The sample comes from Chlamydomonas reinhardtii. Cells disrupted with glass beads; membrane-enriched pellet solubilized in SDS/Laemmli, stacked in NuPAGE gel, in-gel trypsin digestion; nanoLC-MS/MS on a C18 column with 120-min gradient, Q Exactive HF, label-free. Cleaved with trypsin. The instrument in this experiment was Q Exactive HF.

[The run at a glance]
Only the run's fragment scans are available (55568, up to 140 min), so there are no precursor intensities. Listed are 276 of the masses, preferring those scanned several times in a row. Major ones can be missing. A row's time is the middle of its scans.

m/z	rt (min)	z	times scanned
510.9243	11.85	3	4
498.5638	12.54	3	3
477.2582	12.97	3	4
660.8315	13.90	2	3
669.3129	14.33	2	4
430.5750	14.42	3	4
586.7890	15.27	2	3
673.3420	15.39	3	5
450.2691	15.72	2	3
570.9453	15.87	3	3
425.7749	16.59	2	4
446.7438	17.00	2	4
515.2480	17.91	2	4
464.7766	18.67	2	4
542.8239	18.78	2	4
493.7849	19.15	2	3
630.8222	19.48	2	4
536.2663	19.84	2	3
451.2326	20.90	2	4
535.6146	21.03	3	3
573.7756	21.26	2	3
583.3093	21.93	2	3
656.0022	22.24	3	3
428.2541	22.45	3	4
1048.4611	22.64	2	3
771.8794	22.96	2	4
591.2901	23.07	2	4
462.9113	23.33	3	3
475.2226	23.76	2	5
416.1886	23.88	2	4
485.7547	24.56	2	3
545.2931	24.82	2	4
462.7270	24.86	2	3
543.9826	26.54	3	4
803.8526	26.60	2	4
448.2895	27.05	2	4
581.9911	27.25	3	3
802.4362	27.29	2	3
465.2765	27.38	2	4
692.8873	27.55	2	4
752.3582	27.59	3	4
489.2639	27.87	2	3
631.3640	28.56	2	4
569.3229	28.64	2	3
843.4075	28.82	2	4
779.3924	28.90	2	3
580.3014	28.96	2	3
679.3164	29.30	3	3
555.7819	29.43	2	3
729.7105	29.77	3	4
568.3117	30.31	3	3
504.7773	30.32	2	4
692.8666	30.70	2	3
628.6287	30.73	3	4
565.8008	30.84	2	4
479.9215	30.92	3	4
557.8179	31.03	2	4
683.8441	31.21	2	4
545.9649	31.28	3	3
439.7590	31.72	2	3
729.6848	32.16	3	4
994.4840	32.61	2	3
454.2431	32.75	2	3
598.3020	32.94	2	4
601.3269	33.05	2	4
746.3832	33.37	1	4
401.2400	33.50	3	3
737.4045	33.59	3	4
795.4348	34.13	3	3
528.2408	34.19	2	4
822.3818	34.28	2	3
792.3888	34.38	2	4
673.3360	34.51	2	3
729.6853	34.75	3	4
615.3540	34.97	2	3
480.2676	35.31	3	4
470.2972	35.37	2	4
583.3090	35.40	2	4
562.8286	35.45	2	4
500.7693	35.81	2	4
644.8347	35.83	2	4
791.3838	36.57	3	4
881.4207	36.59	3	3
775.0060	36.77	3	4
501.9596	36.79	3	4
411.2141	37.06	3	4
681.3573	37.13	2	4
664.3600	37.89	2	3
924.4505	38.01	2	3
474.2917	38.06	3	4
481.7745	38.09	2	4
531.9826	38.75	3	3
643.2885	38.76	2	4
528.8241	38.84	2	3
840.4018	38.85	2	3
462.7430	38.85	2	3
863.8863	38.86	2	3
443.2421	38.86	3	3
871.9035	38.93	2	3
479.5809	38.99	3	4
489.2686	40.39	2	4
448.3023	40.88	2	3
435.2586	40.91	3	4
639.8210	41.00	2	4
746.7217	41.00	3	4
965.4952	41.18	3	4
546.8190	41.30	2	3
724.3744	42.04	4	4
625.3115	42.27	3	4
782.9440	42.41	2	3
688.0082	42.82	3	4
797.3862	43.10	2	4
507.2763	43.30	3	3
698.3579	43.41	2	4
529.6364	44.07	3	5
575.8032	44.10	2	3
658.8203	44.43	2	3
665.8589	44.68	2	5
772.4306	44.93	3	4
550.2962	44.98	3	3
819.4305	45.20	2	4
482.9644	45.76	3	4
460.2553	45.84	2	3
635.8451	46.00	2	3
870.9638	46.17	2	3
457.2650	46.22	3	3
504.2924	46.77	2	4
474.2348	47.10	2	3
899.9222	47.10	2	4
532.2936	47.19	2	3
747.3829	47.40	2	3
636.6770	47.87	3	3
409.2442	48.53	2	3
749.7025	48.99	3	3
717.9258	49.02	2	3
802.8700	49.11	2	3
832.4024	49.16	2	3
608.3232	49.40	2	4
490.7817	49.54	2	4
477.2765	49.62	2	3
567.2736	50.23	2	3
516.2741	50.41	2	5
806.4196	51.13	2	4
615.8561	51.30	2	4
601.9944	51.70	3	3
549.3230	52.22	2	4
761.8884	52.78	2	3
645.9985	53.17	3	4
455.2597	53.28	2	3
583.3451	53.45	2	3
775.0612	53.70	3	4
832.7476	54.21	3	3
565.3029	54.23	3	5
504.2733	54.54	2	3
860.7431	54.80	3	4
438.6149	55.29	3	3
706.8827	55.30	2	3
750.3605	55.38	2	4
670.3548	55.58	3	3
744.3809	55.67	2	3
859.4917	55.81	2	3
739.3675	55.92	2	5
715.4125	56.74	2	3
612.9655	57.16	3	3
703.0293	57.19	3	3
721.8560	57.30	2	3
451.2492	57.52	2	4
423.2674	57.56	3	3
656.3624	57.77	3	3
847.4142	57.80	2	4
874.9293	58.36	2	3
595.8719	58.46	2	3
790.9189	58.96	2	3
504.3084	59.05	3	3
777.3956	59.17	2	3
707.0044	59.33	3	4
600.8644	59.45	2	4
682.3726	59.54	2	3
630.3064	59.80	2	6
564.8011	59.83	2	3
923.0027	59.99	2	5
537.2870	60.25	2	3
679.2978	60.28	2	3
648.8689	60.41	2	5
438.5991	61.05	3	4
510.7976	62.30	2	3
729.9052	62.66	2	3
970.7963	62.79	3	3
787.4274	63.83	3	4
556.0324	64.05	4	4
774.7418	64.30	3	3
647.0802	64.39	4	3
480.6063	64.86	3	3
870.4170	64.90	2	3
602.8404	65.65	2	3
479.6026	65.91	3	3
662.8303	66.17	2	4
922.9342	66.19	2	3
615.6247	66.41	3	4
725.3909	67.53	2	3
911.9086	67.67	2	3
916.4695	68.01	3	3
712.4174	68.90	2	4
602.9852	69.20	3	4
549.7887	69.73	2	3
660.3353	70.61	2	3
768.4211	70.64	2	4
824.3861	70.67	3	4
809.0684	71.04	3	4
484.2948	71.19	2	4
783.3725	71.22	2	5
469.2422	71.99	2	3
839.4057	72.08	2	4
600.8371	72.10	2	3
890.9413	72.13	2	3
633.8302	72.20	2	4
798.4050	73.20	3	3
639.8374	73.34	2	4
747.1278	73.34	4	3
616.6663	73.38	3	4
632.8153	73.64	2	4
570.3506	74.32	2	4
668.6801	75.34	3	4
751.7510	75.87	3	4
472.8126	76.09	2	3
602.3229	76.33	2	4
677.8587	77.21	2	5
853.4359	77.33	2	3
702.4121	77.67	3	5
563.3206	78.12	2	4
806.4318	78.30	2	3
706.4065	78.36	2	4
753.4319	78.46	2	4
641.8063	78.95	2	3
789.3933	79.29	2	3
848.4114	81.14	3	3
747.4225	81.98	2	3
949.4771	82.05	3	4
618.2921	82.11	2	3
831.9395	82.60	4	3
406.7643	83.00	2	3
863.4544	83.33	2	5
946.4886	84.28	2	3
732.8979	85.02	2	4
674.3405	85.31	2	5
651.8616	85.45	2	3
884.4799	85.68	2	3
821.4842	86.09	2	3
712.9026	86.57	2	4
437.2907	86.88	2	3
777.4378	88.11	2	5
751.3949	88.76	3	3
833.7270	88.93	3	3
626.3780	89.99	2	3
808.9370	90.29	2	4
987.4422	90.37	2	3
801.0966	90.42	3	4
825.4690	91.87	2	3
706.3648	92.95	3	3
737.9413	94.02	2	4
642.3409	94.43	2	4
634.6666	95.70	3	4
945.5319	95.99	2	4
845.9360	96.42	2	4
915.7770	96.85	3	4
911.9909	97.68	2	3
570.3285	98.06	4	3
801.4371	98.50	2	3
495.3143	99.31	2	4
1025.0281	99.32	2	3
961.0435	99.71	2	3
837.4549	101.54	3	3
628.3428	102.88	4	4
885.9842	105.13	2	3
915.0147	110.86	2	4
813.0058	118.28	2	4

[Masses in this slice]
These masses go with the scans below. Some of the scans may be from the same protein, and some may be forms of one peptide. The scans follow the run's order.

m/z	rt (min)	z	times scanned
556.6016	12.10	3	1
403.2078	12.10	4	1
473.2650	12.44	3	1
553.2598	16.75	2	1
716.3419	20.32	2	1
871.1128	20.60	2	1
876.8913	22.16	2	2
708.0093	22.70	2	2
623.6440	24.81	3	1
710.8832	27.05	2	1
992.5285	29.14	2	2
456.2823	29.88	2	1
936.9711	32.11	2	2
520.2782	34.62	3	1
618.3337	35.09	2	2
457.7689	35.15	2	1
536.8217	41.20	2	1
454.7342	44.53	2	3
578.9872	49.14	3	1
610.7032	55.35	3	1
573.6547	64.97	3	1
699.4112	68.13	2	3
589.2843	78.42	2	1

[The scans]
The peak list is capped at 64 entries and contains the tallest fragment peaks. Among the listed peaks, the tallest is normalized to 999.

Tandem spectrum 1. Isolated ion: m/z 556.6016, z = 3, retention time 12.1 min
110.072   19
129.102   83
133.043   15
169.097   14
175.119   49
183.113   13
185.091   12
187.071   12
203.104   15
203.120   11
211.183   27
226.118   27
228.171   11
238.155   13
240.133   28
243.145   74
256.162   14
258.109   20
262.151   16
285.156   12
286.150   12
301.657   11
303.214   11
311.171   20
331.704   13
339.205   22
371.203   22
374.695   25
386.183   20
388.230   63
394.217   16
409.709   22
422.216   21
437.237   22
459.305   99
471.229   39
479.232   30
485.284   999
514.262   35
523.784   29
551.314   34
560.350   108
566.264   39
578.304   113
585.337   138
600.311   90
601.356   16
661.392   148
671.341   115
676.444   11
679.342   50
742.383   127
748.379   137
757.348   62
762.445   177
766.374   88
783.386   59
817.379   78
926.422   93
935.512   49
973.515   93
Fragment matches: 175.119 y1+ +R | 388.230 y4+ +GGV | 485.284 y5+ +P | 243.145 y5++ | 600.311 y6+ +D | 671.341 y7+ +A | 742.383 y8+ +A | 285.156 b3+ +LGN | 422.216 b4+ +H | 479.232 b5+ +G | 578.304 b6+ +V | 679.342 b7+ +T | 766.374 b8+ +S | 926.422 b9+ +C[Carbamidomethyl] | 371.203 y4-NH3+ | 748.379 b8-H2O+ | 374.695 b8-H2O++ | 394.217 a4+ | 187.071 internal-AD | 258.109 internal-AAD | 311.171 internal-PGGV | 110.072 immonium H | 133.043 immonium C(cam)
Peptide call: LGNHGVTSC[Carbamidomethyl]AADPGGVR
Assignment confidence: 99%
From: Uncharacterized protein (CHLRE_16g685400v5, A8ISA5)

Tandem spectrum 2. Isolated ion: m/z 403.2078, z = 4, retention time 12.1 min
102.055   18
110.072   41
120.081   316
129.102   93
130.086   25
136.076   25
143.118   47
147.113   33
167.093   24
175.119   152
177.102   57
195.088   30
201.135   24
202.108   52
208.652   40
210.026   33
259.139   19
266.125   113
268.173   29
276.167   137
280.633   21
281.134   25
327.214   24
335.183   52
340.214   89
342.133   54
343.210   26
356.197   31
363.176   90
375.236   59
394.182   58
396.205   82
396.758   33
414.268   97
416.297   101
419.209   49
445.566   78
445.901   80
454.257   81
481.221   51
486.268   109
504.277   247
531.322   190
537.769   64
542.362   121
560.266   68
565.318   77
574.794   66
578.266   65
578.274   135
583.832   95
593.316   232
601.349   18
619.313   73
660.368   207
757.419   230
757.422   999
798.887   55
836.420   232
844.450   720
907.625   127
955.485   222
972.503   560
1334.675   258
Fragment matches: 175.119 y1+ +R | 416.297 y3+ +IK | 208.652 y3++ | 531.322 y4+ +D | 660.368 y5+ +E | 757.419 y6+ +P | 844.450 y7+ +S | 972.503 y8+ +Q | 619.313 y11++ +AGH | 1334.675 y12+ +P | 445.566 y12+++ | 955.485 y8-NH3+ | 574.794 y10-H2O++ | 167.093 internal-GH-CO | 195.088 internal-GH | 266.125 internal-HQ | 363.176 internal-PAGH | 394.182 internal-AGHQ | 578.266 internal-PAGHQS | 102.055 immonium E | 110.072 immonium H | 120.081 immonium F | 445.901 y12+++ M+1
Peptide call: AGFPAGHQSPEDIKR
Assignment confidence: 99%
From: Protein kinase domain-containing protein (CHLRE_11g481000v5, A0A2K3D8P8)

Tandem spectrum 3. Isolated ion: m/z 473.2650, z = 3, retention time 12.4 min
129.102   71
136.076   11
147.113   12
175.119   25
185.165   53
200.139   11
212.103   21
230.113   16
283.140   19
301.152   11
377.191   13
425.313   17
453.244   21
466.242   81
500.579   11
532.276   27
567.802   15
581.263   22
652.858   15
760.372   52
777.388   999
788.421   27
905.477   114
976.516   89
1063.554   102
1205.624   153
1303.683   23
Fragment matches: 175.119 y1+ +R | 466.242 y3+ +YQ | 581.263 y4+ +D | 777.388 y6+ +PV | 905.477 y7+ +K | 453.244 y7++ | 976.516 y8+ +A | 1063.554 y9+ +S | 532.276 y9++ | 567.802 y10++ +A | 1205.624 y11+ +A | 652.858 y12++ +V | 760.372 y6-NH3+ | 185.165 a2+ | 200.139 internal-AK | 212.103 internal-AAS-H2O | 230.113 internal-AAS | 301.152 internal-AASA | 136.076 immonium Y
Peptide call: IVAASAKPVDYQR
Assignment confidence: 99%
From: Intraflagellar transport protein 144 (IFT144, A9XPA7)

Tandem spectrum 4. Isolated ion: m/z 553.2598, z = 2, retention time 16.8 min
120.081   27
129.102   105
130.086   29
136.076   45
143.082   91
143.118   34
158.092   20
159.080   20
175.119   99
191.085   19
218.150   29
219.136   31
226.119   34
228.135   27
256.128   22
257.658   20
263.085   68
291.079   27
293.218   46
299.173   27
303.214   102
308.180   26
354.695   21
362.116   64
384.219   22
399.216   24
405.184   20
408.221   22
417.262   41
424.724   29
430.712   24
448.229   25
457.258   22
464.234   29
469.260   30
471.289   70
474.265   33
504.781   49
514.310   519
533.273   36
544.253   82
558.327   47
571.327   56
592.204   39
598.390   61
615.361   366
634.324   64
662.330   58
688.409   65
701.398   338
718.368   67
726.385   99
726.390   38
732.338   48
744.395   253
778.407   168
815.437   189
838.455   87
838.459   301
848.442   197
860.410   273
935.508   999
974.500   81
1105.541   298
Fragment matches: 175.119 y1+ +R | 303.214 y2+ +K | 417.262 y3+ +N | 514.310 y4+ +P | 257.658 y4++ | 615.361 y5+ +T | 308.180 y5++ | 744.395 y6+ +E | 815.437 y7+ +A | 408.221 y7++ | 291.079 b2+ +C[Pyro-carbamidomethyl]F | 362.116 b3+ +A | 592.204 b5+ +ET | 158.092 y1-NH3+ | 299.173 y5-H2O++ | 726.390 y6-H2O+ | 399.216 y7-H2O++ | 263.085 a2+ | 544.253 precursor-H2O++ | 120.081 immonium F
Peptide call: C[Pyro-carbamidomethyl]FAETPNKR
Assignment confidence: 75%
Runners-up: something else (prob. 25%)
From: Elongation factor Tu, chloroplastic (CHLRE_17g737250v5, A8JCA8), if the peptide is right

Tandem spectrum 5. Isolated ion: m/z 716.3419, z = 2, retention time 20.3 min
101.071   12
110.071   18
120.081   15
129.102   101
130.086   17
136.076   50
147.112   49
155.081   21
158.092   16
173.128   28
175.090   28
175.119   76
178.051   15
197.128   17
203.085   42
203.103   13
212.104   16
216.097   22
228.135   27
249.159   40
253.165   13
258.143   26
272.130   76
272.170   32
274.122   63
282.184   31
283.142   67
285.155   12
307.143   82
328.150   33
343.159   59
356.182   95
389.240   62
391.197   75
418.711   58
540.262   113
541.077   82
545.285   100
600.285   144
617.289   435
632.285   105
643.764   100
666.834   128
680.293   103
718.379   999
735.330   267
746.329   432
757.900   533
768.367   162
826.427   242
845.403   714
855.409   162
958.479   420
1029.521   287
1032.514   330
Fragment matches: 147.112 y1+ +K | 617.289 y7+ | 746.329 y8+ +E | 845.403 y9+ +V | 958.479 y10+ +I | 1029.521 y11+ +A | 203.085 b2+ +MA | 274.122 b3+ +A | 129.102 y1-H2O+ | 130.086 y1-NH3+ | 175.090 a2+ | 216.097 internal-GSA | 343.159 internal-AAEA
Peptide call: MAAEAIVEGSAN[Ammonia-loss]GTK
Assignment confidence: 70%
Runners-up: something else (prob. 30%)
From: Geranylgeranyl diphosphate reductase, chloroplastic (CHLRE_01g050950v5, A8HNE8), if the peptide is right

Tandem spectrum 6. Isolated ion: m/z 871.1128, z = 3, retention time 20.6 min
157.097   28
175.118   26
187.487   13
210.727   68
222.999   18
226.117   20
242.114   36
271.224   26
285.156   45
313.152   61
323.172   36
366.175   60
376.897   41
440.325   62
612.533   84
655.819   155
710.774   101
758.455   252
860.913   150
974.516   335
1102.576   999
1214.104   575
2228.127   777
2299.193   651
Fragment matches: 175.118 y1+ +R | 758.455 y8+ | 974.516 y10+ +SE | 1102.576 y12+ +GA | 2228.127 y25+ | 2299.193 y26+ +A | 1214.104 y28++ +GA | 242.114 b3+ +SPG | 313.152 b4+ +A | 655.819 b16++ | 366.175 b5-H2O+ | 157.097 a2+ | 285.156 a4+ | 226.117 internal-PGA
Peptide call: SPGAASTSGRPAGAAAAQGASETAAAAVVR
Assignment confidence: 90%
From: Mitochondrial carrier protein (CHLRE_02g092050v5, A0A2K3E177)

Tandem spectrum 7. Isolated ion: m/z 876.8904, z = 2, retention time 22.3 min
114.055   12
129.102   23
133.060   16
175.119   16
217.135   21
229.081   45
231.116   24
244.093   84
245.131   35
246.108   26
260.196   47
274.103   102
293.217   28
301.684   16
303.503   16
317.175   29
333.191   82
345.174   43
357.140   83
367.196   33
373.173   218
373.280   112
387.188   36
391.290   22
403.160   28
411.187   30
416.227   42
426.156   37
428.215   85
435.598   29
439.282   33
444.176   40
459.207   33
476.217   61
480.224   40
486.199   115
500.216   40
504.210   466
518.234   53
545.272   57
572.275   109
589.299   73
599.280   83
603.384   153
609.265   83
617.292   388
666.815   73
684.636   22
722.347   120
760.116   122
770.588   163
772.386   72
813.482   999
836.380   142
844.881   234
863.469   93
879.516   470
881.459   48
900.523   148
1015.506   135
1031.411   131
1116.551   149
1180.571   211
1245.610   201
Fragment matches: 333.191 y2+ +WK | 480.224 y3+ +M[Oxidation] | 609.265 y4+ +E | 722.347 y5+ +I | 1180.571 y9+ | 114.055 b1+ +[Acetyl]-A | 229.081 b2+ +D | 357.140 b3+ +Q | 444.176 b4+ +S | 1031.411 b9+ | 129.102 y1-H2O+ | 416.227 y3-CH4SO+ | 545.272 y4-CH4SO+ | 1245.610 y10-CH4SO+ | 426.156 b4-H2O+
Peptide call: [Acetyl]-ADQSETDKNIEM[Oxidation]WK
Assignment confidence: 90%
From: Eukaryotic release factor 1 (CHLRE_13g587050v5, Q8VZZ5)

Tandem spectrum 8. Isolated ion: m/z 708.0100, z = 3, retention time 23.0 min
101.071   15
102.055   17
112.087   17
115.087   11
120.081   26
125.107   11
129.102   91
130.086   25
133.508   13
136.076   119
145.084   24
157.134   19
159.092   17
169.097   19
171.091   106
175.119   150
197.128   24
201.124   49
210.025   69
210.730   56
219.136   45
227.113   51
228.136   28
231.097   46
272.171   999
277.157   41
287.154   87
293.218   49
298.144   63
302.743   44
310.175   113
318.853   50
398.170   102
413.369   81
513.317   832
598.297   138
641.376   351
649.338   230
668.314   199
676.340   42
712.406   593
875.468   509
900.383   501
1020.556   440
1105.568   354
Fragment matches: 175.119 y1+ +R | 513.317 y4+ +PLQ | 641.376 y5+ +Q | 712.406 y6+ +A | 875.468 y7+ +Y | 1105.568 y9+ +TE | 900.383 b8-H2O+ | 201.124 internal-VT | 231.097 internal-TE | 101.071 immonium Q | 102.055 immonium E | 112.087 immonium R-NH3 | 136.076 immonium Y
Peptide call: ATETHQYSVTEYAQPLQR
Assignment confidence: 90%
From: Uncharacterized protein (CHLRE_08g358579v5, A0A2K3DGA3)

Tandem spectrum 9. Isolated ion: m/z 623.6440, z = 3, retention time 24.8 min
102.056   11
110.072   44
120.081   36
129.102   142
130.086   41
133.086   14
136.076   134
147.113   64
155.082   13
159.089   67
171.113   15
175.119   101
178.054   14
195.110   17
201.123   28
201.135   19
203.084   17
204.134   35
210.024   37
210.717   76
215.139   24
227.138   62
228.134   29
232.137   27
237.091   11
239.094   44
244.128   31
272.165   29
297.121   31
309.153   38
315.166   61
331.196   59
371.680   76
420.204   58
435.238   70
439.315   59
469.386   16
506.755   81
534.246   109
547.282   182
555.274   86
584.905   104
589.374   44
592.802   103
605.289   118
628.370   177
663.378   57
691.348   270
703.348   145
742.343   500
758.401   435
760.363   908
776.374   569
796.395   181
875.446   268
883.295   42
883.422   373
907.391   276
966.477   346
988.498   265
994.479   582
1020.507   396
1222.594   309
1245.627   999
Fragment matches: 147.113 y1+ +K | 204.134 y2+ +G | 534.246 y5+ +SDQ | 776.374 y7+ +EI | 875.446 y8+ +V | 506.755 y9++ +H | 555.274 y10++ +P | 760.363 b6+ | 994.479 b8+ +PH | 547.282 b9++ +V | 1222.594 b10+ +E | 129.102 y1-H2O+ | 130.086 y1-NH3+ | 315.166 y3-NH3+ | 742.343 b6-H2O+ | 371.680 b6-H2O++ | 420.204 b7-H2O++ | 703.348 b12-NH3++ | 966.477 a8+ | 201.123 internal-LS | 102.056 immonium E | 110.072 immonium H | 136.076 immonium Y
Peptide call: [Gln->pyro-Glu]-QRYELSPHVEISDQGK
Assignment confidence: 99%
From: Protein kinase domain-containing protein (CHLRE_11g481000v5, A0A2K3D8P8)

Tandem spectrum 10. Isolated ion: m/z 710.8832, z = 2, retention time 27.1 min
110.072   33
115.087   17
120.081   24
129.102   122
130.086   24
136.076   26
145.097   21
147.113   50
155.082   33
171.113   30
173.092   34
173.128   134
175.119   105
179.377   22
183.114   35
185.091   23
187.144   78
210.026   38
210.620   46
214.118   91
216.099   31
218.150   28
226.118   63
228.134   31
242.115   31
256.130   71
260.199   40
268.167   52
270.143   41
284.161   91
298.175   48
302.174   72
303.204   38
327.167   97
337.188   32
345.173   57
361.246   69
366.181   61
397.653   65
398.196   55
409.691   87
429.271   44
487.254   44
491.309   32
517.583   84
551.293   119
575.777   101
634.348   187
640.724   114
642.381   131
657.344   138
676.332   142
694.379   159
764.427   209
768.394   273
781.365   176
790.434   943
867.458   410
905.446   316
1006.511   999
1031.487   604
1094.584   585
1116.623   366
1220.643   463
Fragment matches: 147.113 y1+ +K | 260.199 y2+ +I | 361.246 y3+ +T | 634.348 y6+ +TGD | 790.434 y8+ +GV | 905.446 y9+ +D | 1006.511 y10+ +T | 1220.643 y12+ +TL | 302.174 b3+ +TVT | 129.102 y1-H2O+ | 130.086 y1-NH3+ | 551.293 y11-H2O++ | 183.114 b2-H2O+ | 284.161 b3-H2O+ | 173.128 a2+
Peptide call: TVTLTDGVTGDTIK
Assignment confidence: 99%
From: Intraflagellar transport protein 144 (IFT144, A9XPA7)

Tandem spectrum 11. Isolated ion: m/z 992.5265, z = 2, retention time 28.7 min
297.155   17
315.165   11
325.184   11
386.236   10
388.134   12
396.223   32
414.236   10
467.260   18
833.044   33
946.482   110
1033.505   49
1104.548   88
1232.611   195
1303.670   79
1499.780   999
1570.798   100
Fragment matches: 946.482 y9+ | 1033.505 y10+ +S | 1104.548 y11+ +A | 1232.611 y13+ +GA | 1303.670 y14+ +A | 1499.780 y16+ +PV | 1570.798 y17+ +A | 315.165 b4+ | 414.236 b5+ +V | 297.155 b4-H2O+ | 396.223 b5-H2O+ | 467.260 b6-H2O+ | 386.236 a5+ | 325.184 internal-PVAG
Peptide call: AAATVAPVAGAASSGVSQAELR
Assignment confidence: 90%
From: cysteine--tRNA ligase (CHLRE_01g069472v5, A0A2K3E8I8)

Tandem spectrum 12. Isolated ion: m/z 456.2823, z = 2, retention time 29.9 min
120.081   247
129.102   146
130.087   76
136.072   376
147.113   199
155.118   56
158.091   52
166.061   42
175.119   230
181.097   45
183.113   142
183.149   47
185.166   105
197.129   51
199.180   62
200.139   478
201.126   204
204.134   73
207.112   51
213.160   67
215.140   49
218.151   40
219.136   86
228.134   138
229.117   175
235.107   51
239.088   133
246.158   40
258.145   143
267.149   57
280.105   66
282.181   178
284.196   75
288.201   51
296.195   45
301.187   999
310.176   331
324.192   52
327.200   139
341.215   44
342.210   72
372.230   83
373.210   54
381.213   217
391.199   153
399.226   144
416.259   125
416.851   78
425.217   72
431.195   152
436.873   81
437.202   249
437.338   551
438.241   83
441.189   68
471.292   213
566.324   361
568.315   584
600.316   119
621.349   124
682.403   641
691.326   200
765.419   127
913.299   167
Fragment matches: 147.113 y1+ +K | 204.134 y2+ +G | 301.187 y3+ +P | 471.292 y5+ +AV | 229.117 b2+ +LD | 129.102 y1-H2O+ | 130.087 y1-NH3+ | 324.192 b3-H2O+ | 201.126 a2+
Peptide call: LDLVAVPGK
Assignment confidence: 98%
From: Uncharacterized protein (CHLRE_09g402256v5, A0A2K3DF50)

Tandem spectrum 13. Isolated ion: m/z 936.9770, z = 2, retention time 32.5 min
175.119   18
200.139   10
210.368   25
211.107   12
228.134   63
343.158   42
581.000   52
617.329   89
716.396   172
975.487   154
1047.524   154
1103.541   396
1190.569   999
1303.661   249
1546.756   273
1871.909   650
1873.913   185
Fragment matches: 175.119 y1+ +R | 617.329 y5+ | 716.396 y6+ +V | 975.487 y9+ +SGD | 1103.541 y11+ +GA | 1190.569 y12+ +S | 1303.661 y13+ +L | 1546.756 y15+ +DQ | 228.134 b2+ +VQ | 211.107 b2-NH3+ | 200.139 a2+ | 343.158 internal-QVD
Peptide call: VQVDQLSGASGDVLNNTR
Assignment confidence: 99%
From: Chloroplast vesicle-inducing protein in plastids 1 (CHLRE_13g583550v5, Q66YD0)

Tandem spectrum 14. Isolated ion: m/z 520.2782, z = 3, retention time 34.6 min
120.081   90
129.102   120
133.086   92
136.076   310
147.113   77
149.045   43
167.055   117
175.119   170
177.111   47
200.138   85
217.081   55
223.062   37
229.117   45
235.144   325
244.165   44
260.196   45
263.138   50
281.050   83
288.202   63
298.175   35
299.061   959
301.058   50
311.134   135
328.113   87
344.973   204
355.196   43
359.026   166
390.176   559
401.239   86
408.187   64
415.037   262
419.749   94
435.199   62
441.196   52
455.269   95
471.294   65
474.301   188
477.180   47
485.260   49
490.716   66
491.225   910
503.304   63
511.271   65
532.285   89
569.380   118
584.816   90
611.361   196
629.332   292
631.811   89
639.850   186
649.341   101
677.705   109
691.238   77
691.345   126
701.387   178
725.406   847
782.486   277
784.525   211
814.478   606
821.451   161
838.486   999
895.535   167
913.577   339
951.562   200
Fragment matches: 175.119 y1+ +R | 288.202 y2+ +L | 474.301 y4+ +SV | 611.361 y5+ +H | 725.406 y6+ +N | 838.486 y7+ +L | 419.749 y7++ | 951.562 y8+ +I | 263.138 b2+ +YV | 821.451 y7-NH3+ | 639.850 y11-H2O++ | 235.144 a2+ | 136.076 immonium Y
Peptide call: YVESEILNHSVLR
Assignment confidence: 99%
From: Protein kinase domain-containing protein (CHLRE_11g481000v5, A0A2K3D8P8)

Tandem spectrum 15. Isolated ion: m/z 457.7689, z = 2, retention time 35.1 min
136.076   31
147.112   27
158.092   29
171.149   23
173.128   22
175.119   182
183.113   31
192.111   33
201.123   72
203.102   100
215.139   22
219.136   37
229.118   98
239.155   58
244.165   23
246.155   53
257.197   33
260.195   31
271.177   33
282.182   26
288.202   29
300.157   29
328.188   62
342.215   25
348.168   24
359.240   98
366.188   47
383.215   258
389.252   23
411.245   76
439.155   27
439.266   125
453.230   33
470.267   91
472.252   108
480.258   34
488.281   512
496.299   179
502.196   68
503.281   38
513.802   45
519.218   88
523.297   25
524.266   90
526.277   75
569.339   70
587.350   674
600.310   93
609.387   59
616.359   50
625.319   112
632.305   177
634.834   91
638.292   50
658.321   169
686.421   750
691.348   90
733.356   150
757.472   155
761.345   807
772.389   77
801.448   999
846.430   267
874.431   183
Fragment matches: 175.119 y1+ +R | 288.202 y2+ +L | 359.240 y3+ +A | 488.281 y4+ +E | 587.350 y5+ +V | 686.421 y6+ +V | 801.448 y7+ +D | 229.118 b2+ +LD | 328.188 b3+ +V | 158.092 y1-NH3+ | 271.177 y2-NH3+ | 342.215 y3-NH3+ | 470.267 y4-H2O+ | 569.339 y5-H2O+ | 201.123 a2+ | 300.157 internal-VEA
Peptide call: LDVVEALR
Assignment confidence: 99%
From: cysteine--tRNA ligase (CHLRE_01g069472v5, A0A2K3E8I8)

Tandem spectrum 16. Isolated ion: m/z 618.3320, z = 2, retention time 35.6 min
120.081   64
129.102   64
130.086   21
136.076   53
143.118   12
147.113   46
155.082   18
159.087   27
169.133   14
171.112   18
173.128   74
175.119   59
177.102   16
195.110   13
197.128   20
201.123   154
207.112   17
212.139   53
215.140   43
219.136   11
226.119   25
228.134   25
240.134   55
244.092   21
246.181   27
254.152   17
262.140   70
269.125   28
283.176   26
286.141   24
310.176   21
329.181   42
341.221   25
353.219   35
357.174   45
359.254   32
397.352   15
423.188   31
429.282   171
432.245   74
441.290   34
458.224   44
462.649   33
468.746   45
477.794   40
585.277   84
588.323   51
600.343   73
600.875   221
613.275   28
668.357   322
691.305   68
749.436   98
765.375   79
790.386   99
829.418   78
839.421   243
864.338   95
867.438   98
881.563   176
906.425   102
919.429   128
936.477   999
Fragment matches: 147.113 y1+ +K | 246.181 y2+ +V | 458.224 y4+ +D[Dehydrated]D | 668.357 y6+ +PL | 839.421 y8+ +GN | 936.477 y9+ +P | 468.746 y9++ | 201.123 b2+ +TV | 129.102 y1-H2O+ | 130.086 y1-NH3+ | 765.375 y7-NH3+ | 173.128 a2+ | 155.082 internal-PG | 169.133 internal-VP-CO | 197.128 internal-VP | 254.152 internal-VPG | 269.125 internal-PGN | 353.219 internal-VVPG | 423.188 internal-PLD[Dehydrated]D
Peptide call: TVVPGNPLD[Dehydrated]DVK
Assignment confidence: 45%
Runners-up: TVVPGNPLDD[Dehydrated]VK (prob. 45%)
From: Geranylgeranyl diphosphate reductase, chloroplastic (CHLRE_01g050950v5, A8HNE8)

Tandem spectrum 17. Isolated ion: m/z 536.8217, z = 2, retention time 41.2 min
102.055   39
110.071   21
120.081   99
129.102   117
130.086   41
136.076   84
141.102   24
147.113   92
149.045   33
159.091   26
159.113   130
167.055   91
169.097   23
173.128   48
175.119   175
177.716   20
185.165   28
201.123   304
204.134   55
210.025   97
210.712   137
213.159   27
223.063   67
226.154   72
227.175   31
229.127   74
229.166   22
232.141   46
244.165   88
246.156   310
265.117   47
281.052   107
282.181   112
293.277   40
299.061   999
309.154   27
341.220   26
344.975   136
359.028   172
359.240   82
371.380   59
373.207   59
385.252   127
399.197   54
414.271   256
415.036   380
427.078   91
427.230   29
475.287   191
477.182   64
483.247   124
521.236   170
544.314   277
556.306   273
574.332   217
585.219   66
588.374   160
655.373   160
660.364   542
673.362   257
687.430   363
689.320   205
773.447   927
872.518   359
Fragment matches: 175.119 y1+ +R | 246.156 y2+ +A | 359.240 y3+ +L | 660.364 y6+ +SVD | 773.447 y7+ +L | 872.518 y8+ +V | 201.123 b2+ +VT | 229.127 y2-NH3+ | 556.306 y5-NH3+ | 282.181 b3-H2O+ | 173.128 a2+
Peptide call: VTVLSVDLAR
Assignment confidence: 99%
From: Uncharacterized protein (CHLRE_08g358579v5, A0A2K3DGA3)

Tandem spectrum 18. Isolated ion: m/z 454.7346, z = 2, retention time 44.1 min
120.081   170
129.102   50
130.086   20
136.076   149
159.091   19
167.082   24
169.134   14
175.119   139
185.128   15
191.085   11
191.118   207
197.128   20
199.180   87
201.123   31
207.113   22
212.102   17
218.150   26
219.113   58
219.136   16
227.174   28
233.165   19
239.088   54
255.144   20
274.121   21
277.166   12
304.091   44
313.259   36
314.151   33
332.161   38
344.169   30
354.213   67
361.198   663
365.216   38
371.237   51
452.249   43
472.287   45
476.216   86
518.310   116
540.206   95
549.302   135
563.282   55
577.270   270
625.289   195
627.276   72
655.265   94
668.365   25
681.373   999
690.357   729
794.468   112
Fragment matches: 175.119 y1+ +R | 361.198 y2+ +W | 577.270 y4+ +TD | 690.357 y5+ +L | 219.113 b2+ +AF | 344.169 y2-NH3+ | 191.118 a2+ | 120.081 immonium F | 159.091 immonium W
Peptide call: AFLTDWR
Assignment confidence: 99%
From: Uncharacterized protein (CHLRE_16g685400v5, A8ISA5)

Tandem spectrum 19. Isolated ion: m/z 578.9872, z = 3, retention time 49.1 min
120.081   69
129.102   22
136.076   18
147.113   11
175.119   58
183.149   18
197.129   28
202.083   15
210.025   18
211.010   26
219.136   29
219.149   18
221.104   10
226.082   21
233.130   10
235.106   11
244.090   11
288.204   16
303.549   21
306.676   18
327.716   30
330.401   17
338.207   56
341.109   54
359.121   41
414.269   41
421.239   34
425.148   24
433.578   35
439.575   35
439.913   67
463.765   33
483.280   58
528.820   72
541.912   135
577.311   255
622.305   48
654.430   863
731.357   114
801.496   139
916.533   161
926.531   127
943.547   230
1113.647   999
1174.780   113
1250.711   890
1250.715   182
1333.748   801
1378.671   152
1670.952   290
Fragment matches: 175.119 y1+ +R | 577.311 y5+ | 943.547 y8+ +PIR | 528.820 y9++ +L | 1113.647 y10+ +G | 1250.711 y11+ +H | 338.207 b3+ +[Gln->pyro-Glu]-QII | 622.305 b5+ +M[Oxidation]H | 463.765 y8-NH3++ | 1333.748 y12-CH4SO+ | 197.129 a2+ | 235.106 internal-FS | 120.081 immonium F
Peptide call: [Gln->pyro-Glu]-QIIM[Oxidation]HGLPIRPAFSR
Assignment confidence: 99%
From: monogalactosyldiacylglycerol synthase (MGD, H1AFJ8)

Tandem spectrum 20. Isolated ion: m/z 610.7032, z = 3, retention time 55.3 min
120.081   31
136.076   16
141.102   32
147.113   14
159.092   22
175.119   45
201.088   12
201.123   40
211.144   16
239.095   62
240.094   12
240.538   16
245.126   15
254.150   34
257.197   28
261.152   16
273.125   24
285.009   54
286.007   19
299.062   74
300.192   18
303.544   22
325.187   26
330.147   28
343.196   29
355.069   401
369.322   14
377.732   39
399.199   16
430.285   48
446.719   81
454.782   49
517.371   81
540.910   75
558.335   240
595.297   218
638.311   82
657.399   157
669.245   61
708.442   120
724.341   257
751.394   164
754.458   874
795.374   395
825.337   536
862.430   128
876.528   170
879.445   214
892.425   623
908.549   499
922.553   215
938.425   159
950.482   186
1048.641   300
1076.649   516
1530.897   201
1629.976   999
Fragment matches: 175.119 y1+ +R | 558.335 y5+ | 657.399 y6+ +V | 754.458 y7+ +P | 377.732 y7++ | 922.553 y9+ +PA | 1530.897 y14+ | 1629.976 y15+ +V | 201.123 b2+ +SI | 300.192 b3+ +V | 908.549 b8+ | 454.782 b8++ | 1076.649 b10+ +PA | 211.144 internal-PL | 325.187 internal-PVQ
Peptide call: SIVLRPLEPAPVQALAR
Assignment confidence: 99%
From: Elongation factor Tu, chloroplastic (CHLRE_17g737250v5, A8JCA8)

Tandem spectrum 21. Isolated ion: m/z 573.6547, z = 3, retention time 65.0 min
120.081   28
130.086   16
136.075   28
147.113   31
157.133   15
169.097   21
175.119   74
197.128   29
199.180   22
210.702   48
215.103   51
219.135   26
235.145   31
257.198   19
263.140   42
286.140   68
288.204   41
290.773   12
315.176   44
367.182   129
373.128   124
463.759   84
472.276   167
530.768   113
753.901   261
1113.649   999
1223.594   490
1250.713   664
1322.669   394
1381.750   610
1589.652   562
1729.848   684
Relative to scan 19, the neutral mass is about 16.00 Da lighter. Shared peaks include that scan's y1+, y10+ and y11+.
Fragment matches: 175.119 y1+ +R | 472.276 y8++ | 1113.649 y10+ +GL | 1250.713 y11+ +H | 1381.750 y12+ +M | 463.759 y8-NH3++ | 197.128 a2+ | 169.097 internal-PA | 120.081 immonium F
Peptide call: [Gln->pyro-Glu]-QIIMHGLPIRPAFSR
Assignment confidence: 90%
From: monogalactosyldiacylglycerol synthase (MGD, H1AFJ8)

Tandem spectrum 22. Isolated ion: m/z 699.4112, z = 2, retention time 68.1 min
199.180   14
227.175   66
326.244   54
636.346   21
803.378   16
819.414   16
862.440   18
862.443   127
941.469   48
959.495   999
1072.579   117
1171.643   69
Fragment matches: 636.346 y6+ | 862.443 y8+ +PE | 959.495 y9+ +P | 1072.579 y10+ +I | 1171.643 y11+ +V | 227.175 b2+ +LL | 326.244 b3+ +V | 199.180 a2+
Peptide call: LLVIPPELGYGAR
Assignment confidence: 90%
From: peptidylprolyl isomerase (CHLRE_16g675550v5, A0A2K3CVF0)

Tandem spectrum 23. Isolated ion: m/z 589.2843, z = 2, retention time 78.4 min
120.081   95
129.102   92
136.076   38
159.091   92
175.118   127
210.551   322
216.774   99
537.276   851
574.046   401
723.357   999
Fragment matches: 175.118 y1+ +R | 537.276 y4+ +FQS | 723.357 y5+ +W | 120.081 immonium F | 159.091 immonium W
Peptide call: [Gln->pyro-Glu]-QLTEWFQSR
Assignment confidence: 70%
Runners-up: something else (prob. 30%)
From: Elongation factor Tu, chloroplastic (CHLRE_17g737250v5, A8JCA8), if the peptide is right

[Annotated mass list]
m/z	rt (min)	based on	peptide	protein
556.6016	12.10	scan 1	LGNHGVTSC[Carbamidomethyl]AADPGGVR	Uncharacterized protein (A8ISA5)
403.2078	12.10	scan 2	AGFPAGHQSPEDIKR	Protein kinase domain-containing protein (A0A2K3D8P8)
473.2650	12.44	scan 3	IVAASAKPVDYQR	IFT144
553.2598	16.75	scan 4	C[Pyro-carbamidomethyl]FAETPNKR (uncertain)	Elongation factor Tu, chloroplastic (A8JCA8), if the peptide is right
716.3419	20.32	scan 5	MAAEAIVEGSAN[Ammonia-loss]GTK (uncertain)	Geranylgeranyl diphosphate reductase, chloroplastic (A8HNE8), if the peptide is right
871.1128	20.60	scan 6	SPGAASTSGRPAGAAAAQGASETAAAAVVR	Mitochondrial carrier protein (A0A2K3E177)
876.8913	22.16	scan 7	[Acetyl]-ADQSETDKNIEM[Oxidation]WK	Eukaryotic release factor 1 (Q8VZZ5)
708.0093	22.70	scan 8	ATETHQYSVTEYAQPLQR	Uncharacterized protein (A0A2K3DGA3)
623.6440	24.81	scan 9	[Gln->pyro-Glu]-QRYELSPHVEISDQGK	Protein kinase domain-containing protein (A0A2K3D8P8)
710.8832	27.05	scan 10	TVTLTDGVTGDTIK	IFT144
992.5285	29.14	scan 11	AAATVAPVAGAASSGVSQAELR	cysteine--tRNA ligase (A0A2K3E8I8)
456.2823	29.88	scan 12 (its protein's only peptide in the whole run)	LDLVAVPGK	Uncharacterized protein (A0A2K3DF50) (rests on one peptide)
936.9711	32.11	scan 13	VQVDQLSGASGDVLNNTR	Chloroplast vesicle-inducing protein in plastids 1 (Q66YD0)
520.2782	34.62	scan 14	YVESEILNHSVLR	Protein kinase domain-containing protein (A0A2K3D8P8)
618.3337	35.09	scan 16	TVVPGNPLD[Dehydrated]DVK (site uncertain)	Geranylgeranyl diphosphate reductase, chloroplastic (A8HNE8)
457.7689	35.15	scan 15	LDVVEALR	cysteine--tRNA ligase (A0A2K3E8I8)
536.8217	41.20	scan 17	VTVLSVDLAR	Uncharacterized protein (A0A2K3DGA3)
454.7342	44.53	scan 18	AFLTDWR	Uncharacterized protein (A8ISA5)
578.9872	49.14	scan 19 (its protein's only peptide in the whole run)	[Gln->pyro-Glu]-QIIM[Oxidation]HGLPIRPAFSR	MGD (rests on one peptide)
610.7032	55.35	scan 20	SIVLRPLEPAPVQALAR	Elongation factor Tu, chloroplastic (A8JCA8)
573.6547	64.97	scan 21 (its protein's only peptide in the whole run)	[Gln->pyro-Glu]-QIIMHGLPIRPAFSR	MGD (rests on one peptide)
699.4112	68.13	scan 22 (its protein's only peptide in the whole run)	LLVIPPELGYGAR	peptidylprolyl isomerase (A0A2K3CVF0) (rests on one peptide)
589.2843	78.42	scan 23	[Gln->pyro-Glu]-QLTEWFQSR (uncertain)	Elongation factor Tu, chloroplastic (A8JCA8), if the peptide is right

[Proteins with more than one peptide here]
- Scans 1 and 18: 2 peptides of Uncharacterized protein (CHLRE_16g685400v5, A8ISA5). These scans cover residues 157-163 and 185-201 of its 355 residues.
- Scans 2, 9 and 14: 3 peptides of Protein kinase domain-containing protein (CHLRE_11g481000v5, A0A2K3D8P8). These scans cover residues 53-65, 237-252 and 296-310 of its 365 residues.
- Scans 3 and 10: 2 peptides of Intraflagellar transport protein 144 (IFT144, A9XPA7). These scans cover residues 172-185 and 1017-1029 of its 1367 residues.
- Scans 8 and 17: 2 peptides of Uncharacterized protein (CHLRE_08g358579v5, A0A2K3DGA3). These scans cover residues 55-64 and 260-277 of its 343 residues.
- Scans 11 and 15: 2 peptides of cysteine--tRNA ligase (CHLRE_01g069472v5, A0A2K3E8I8). These scans cover residues 12-33 and 394-401 of its 635 residues.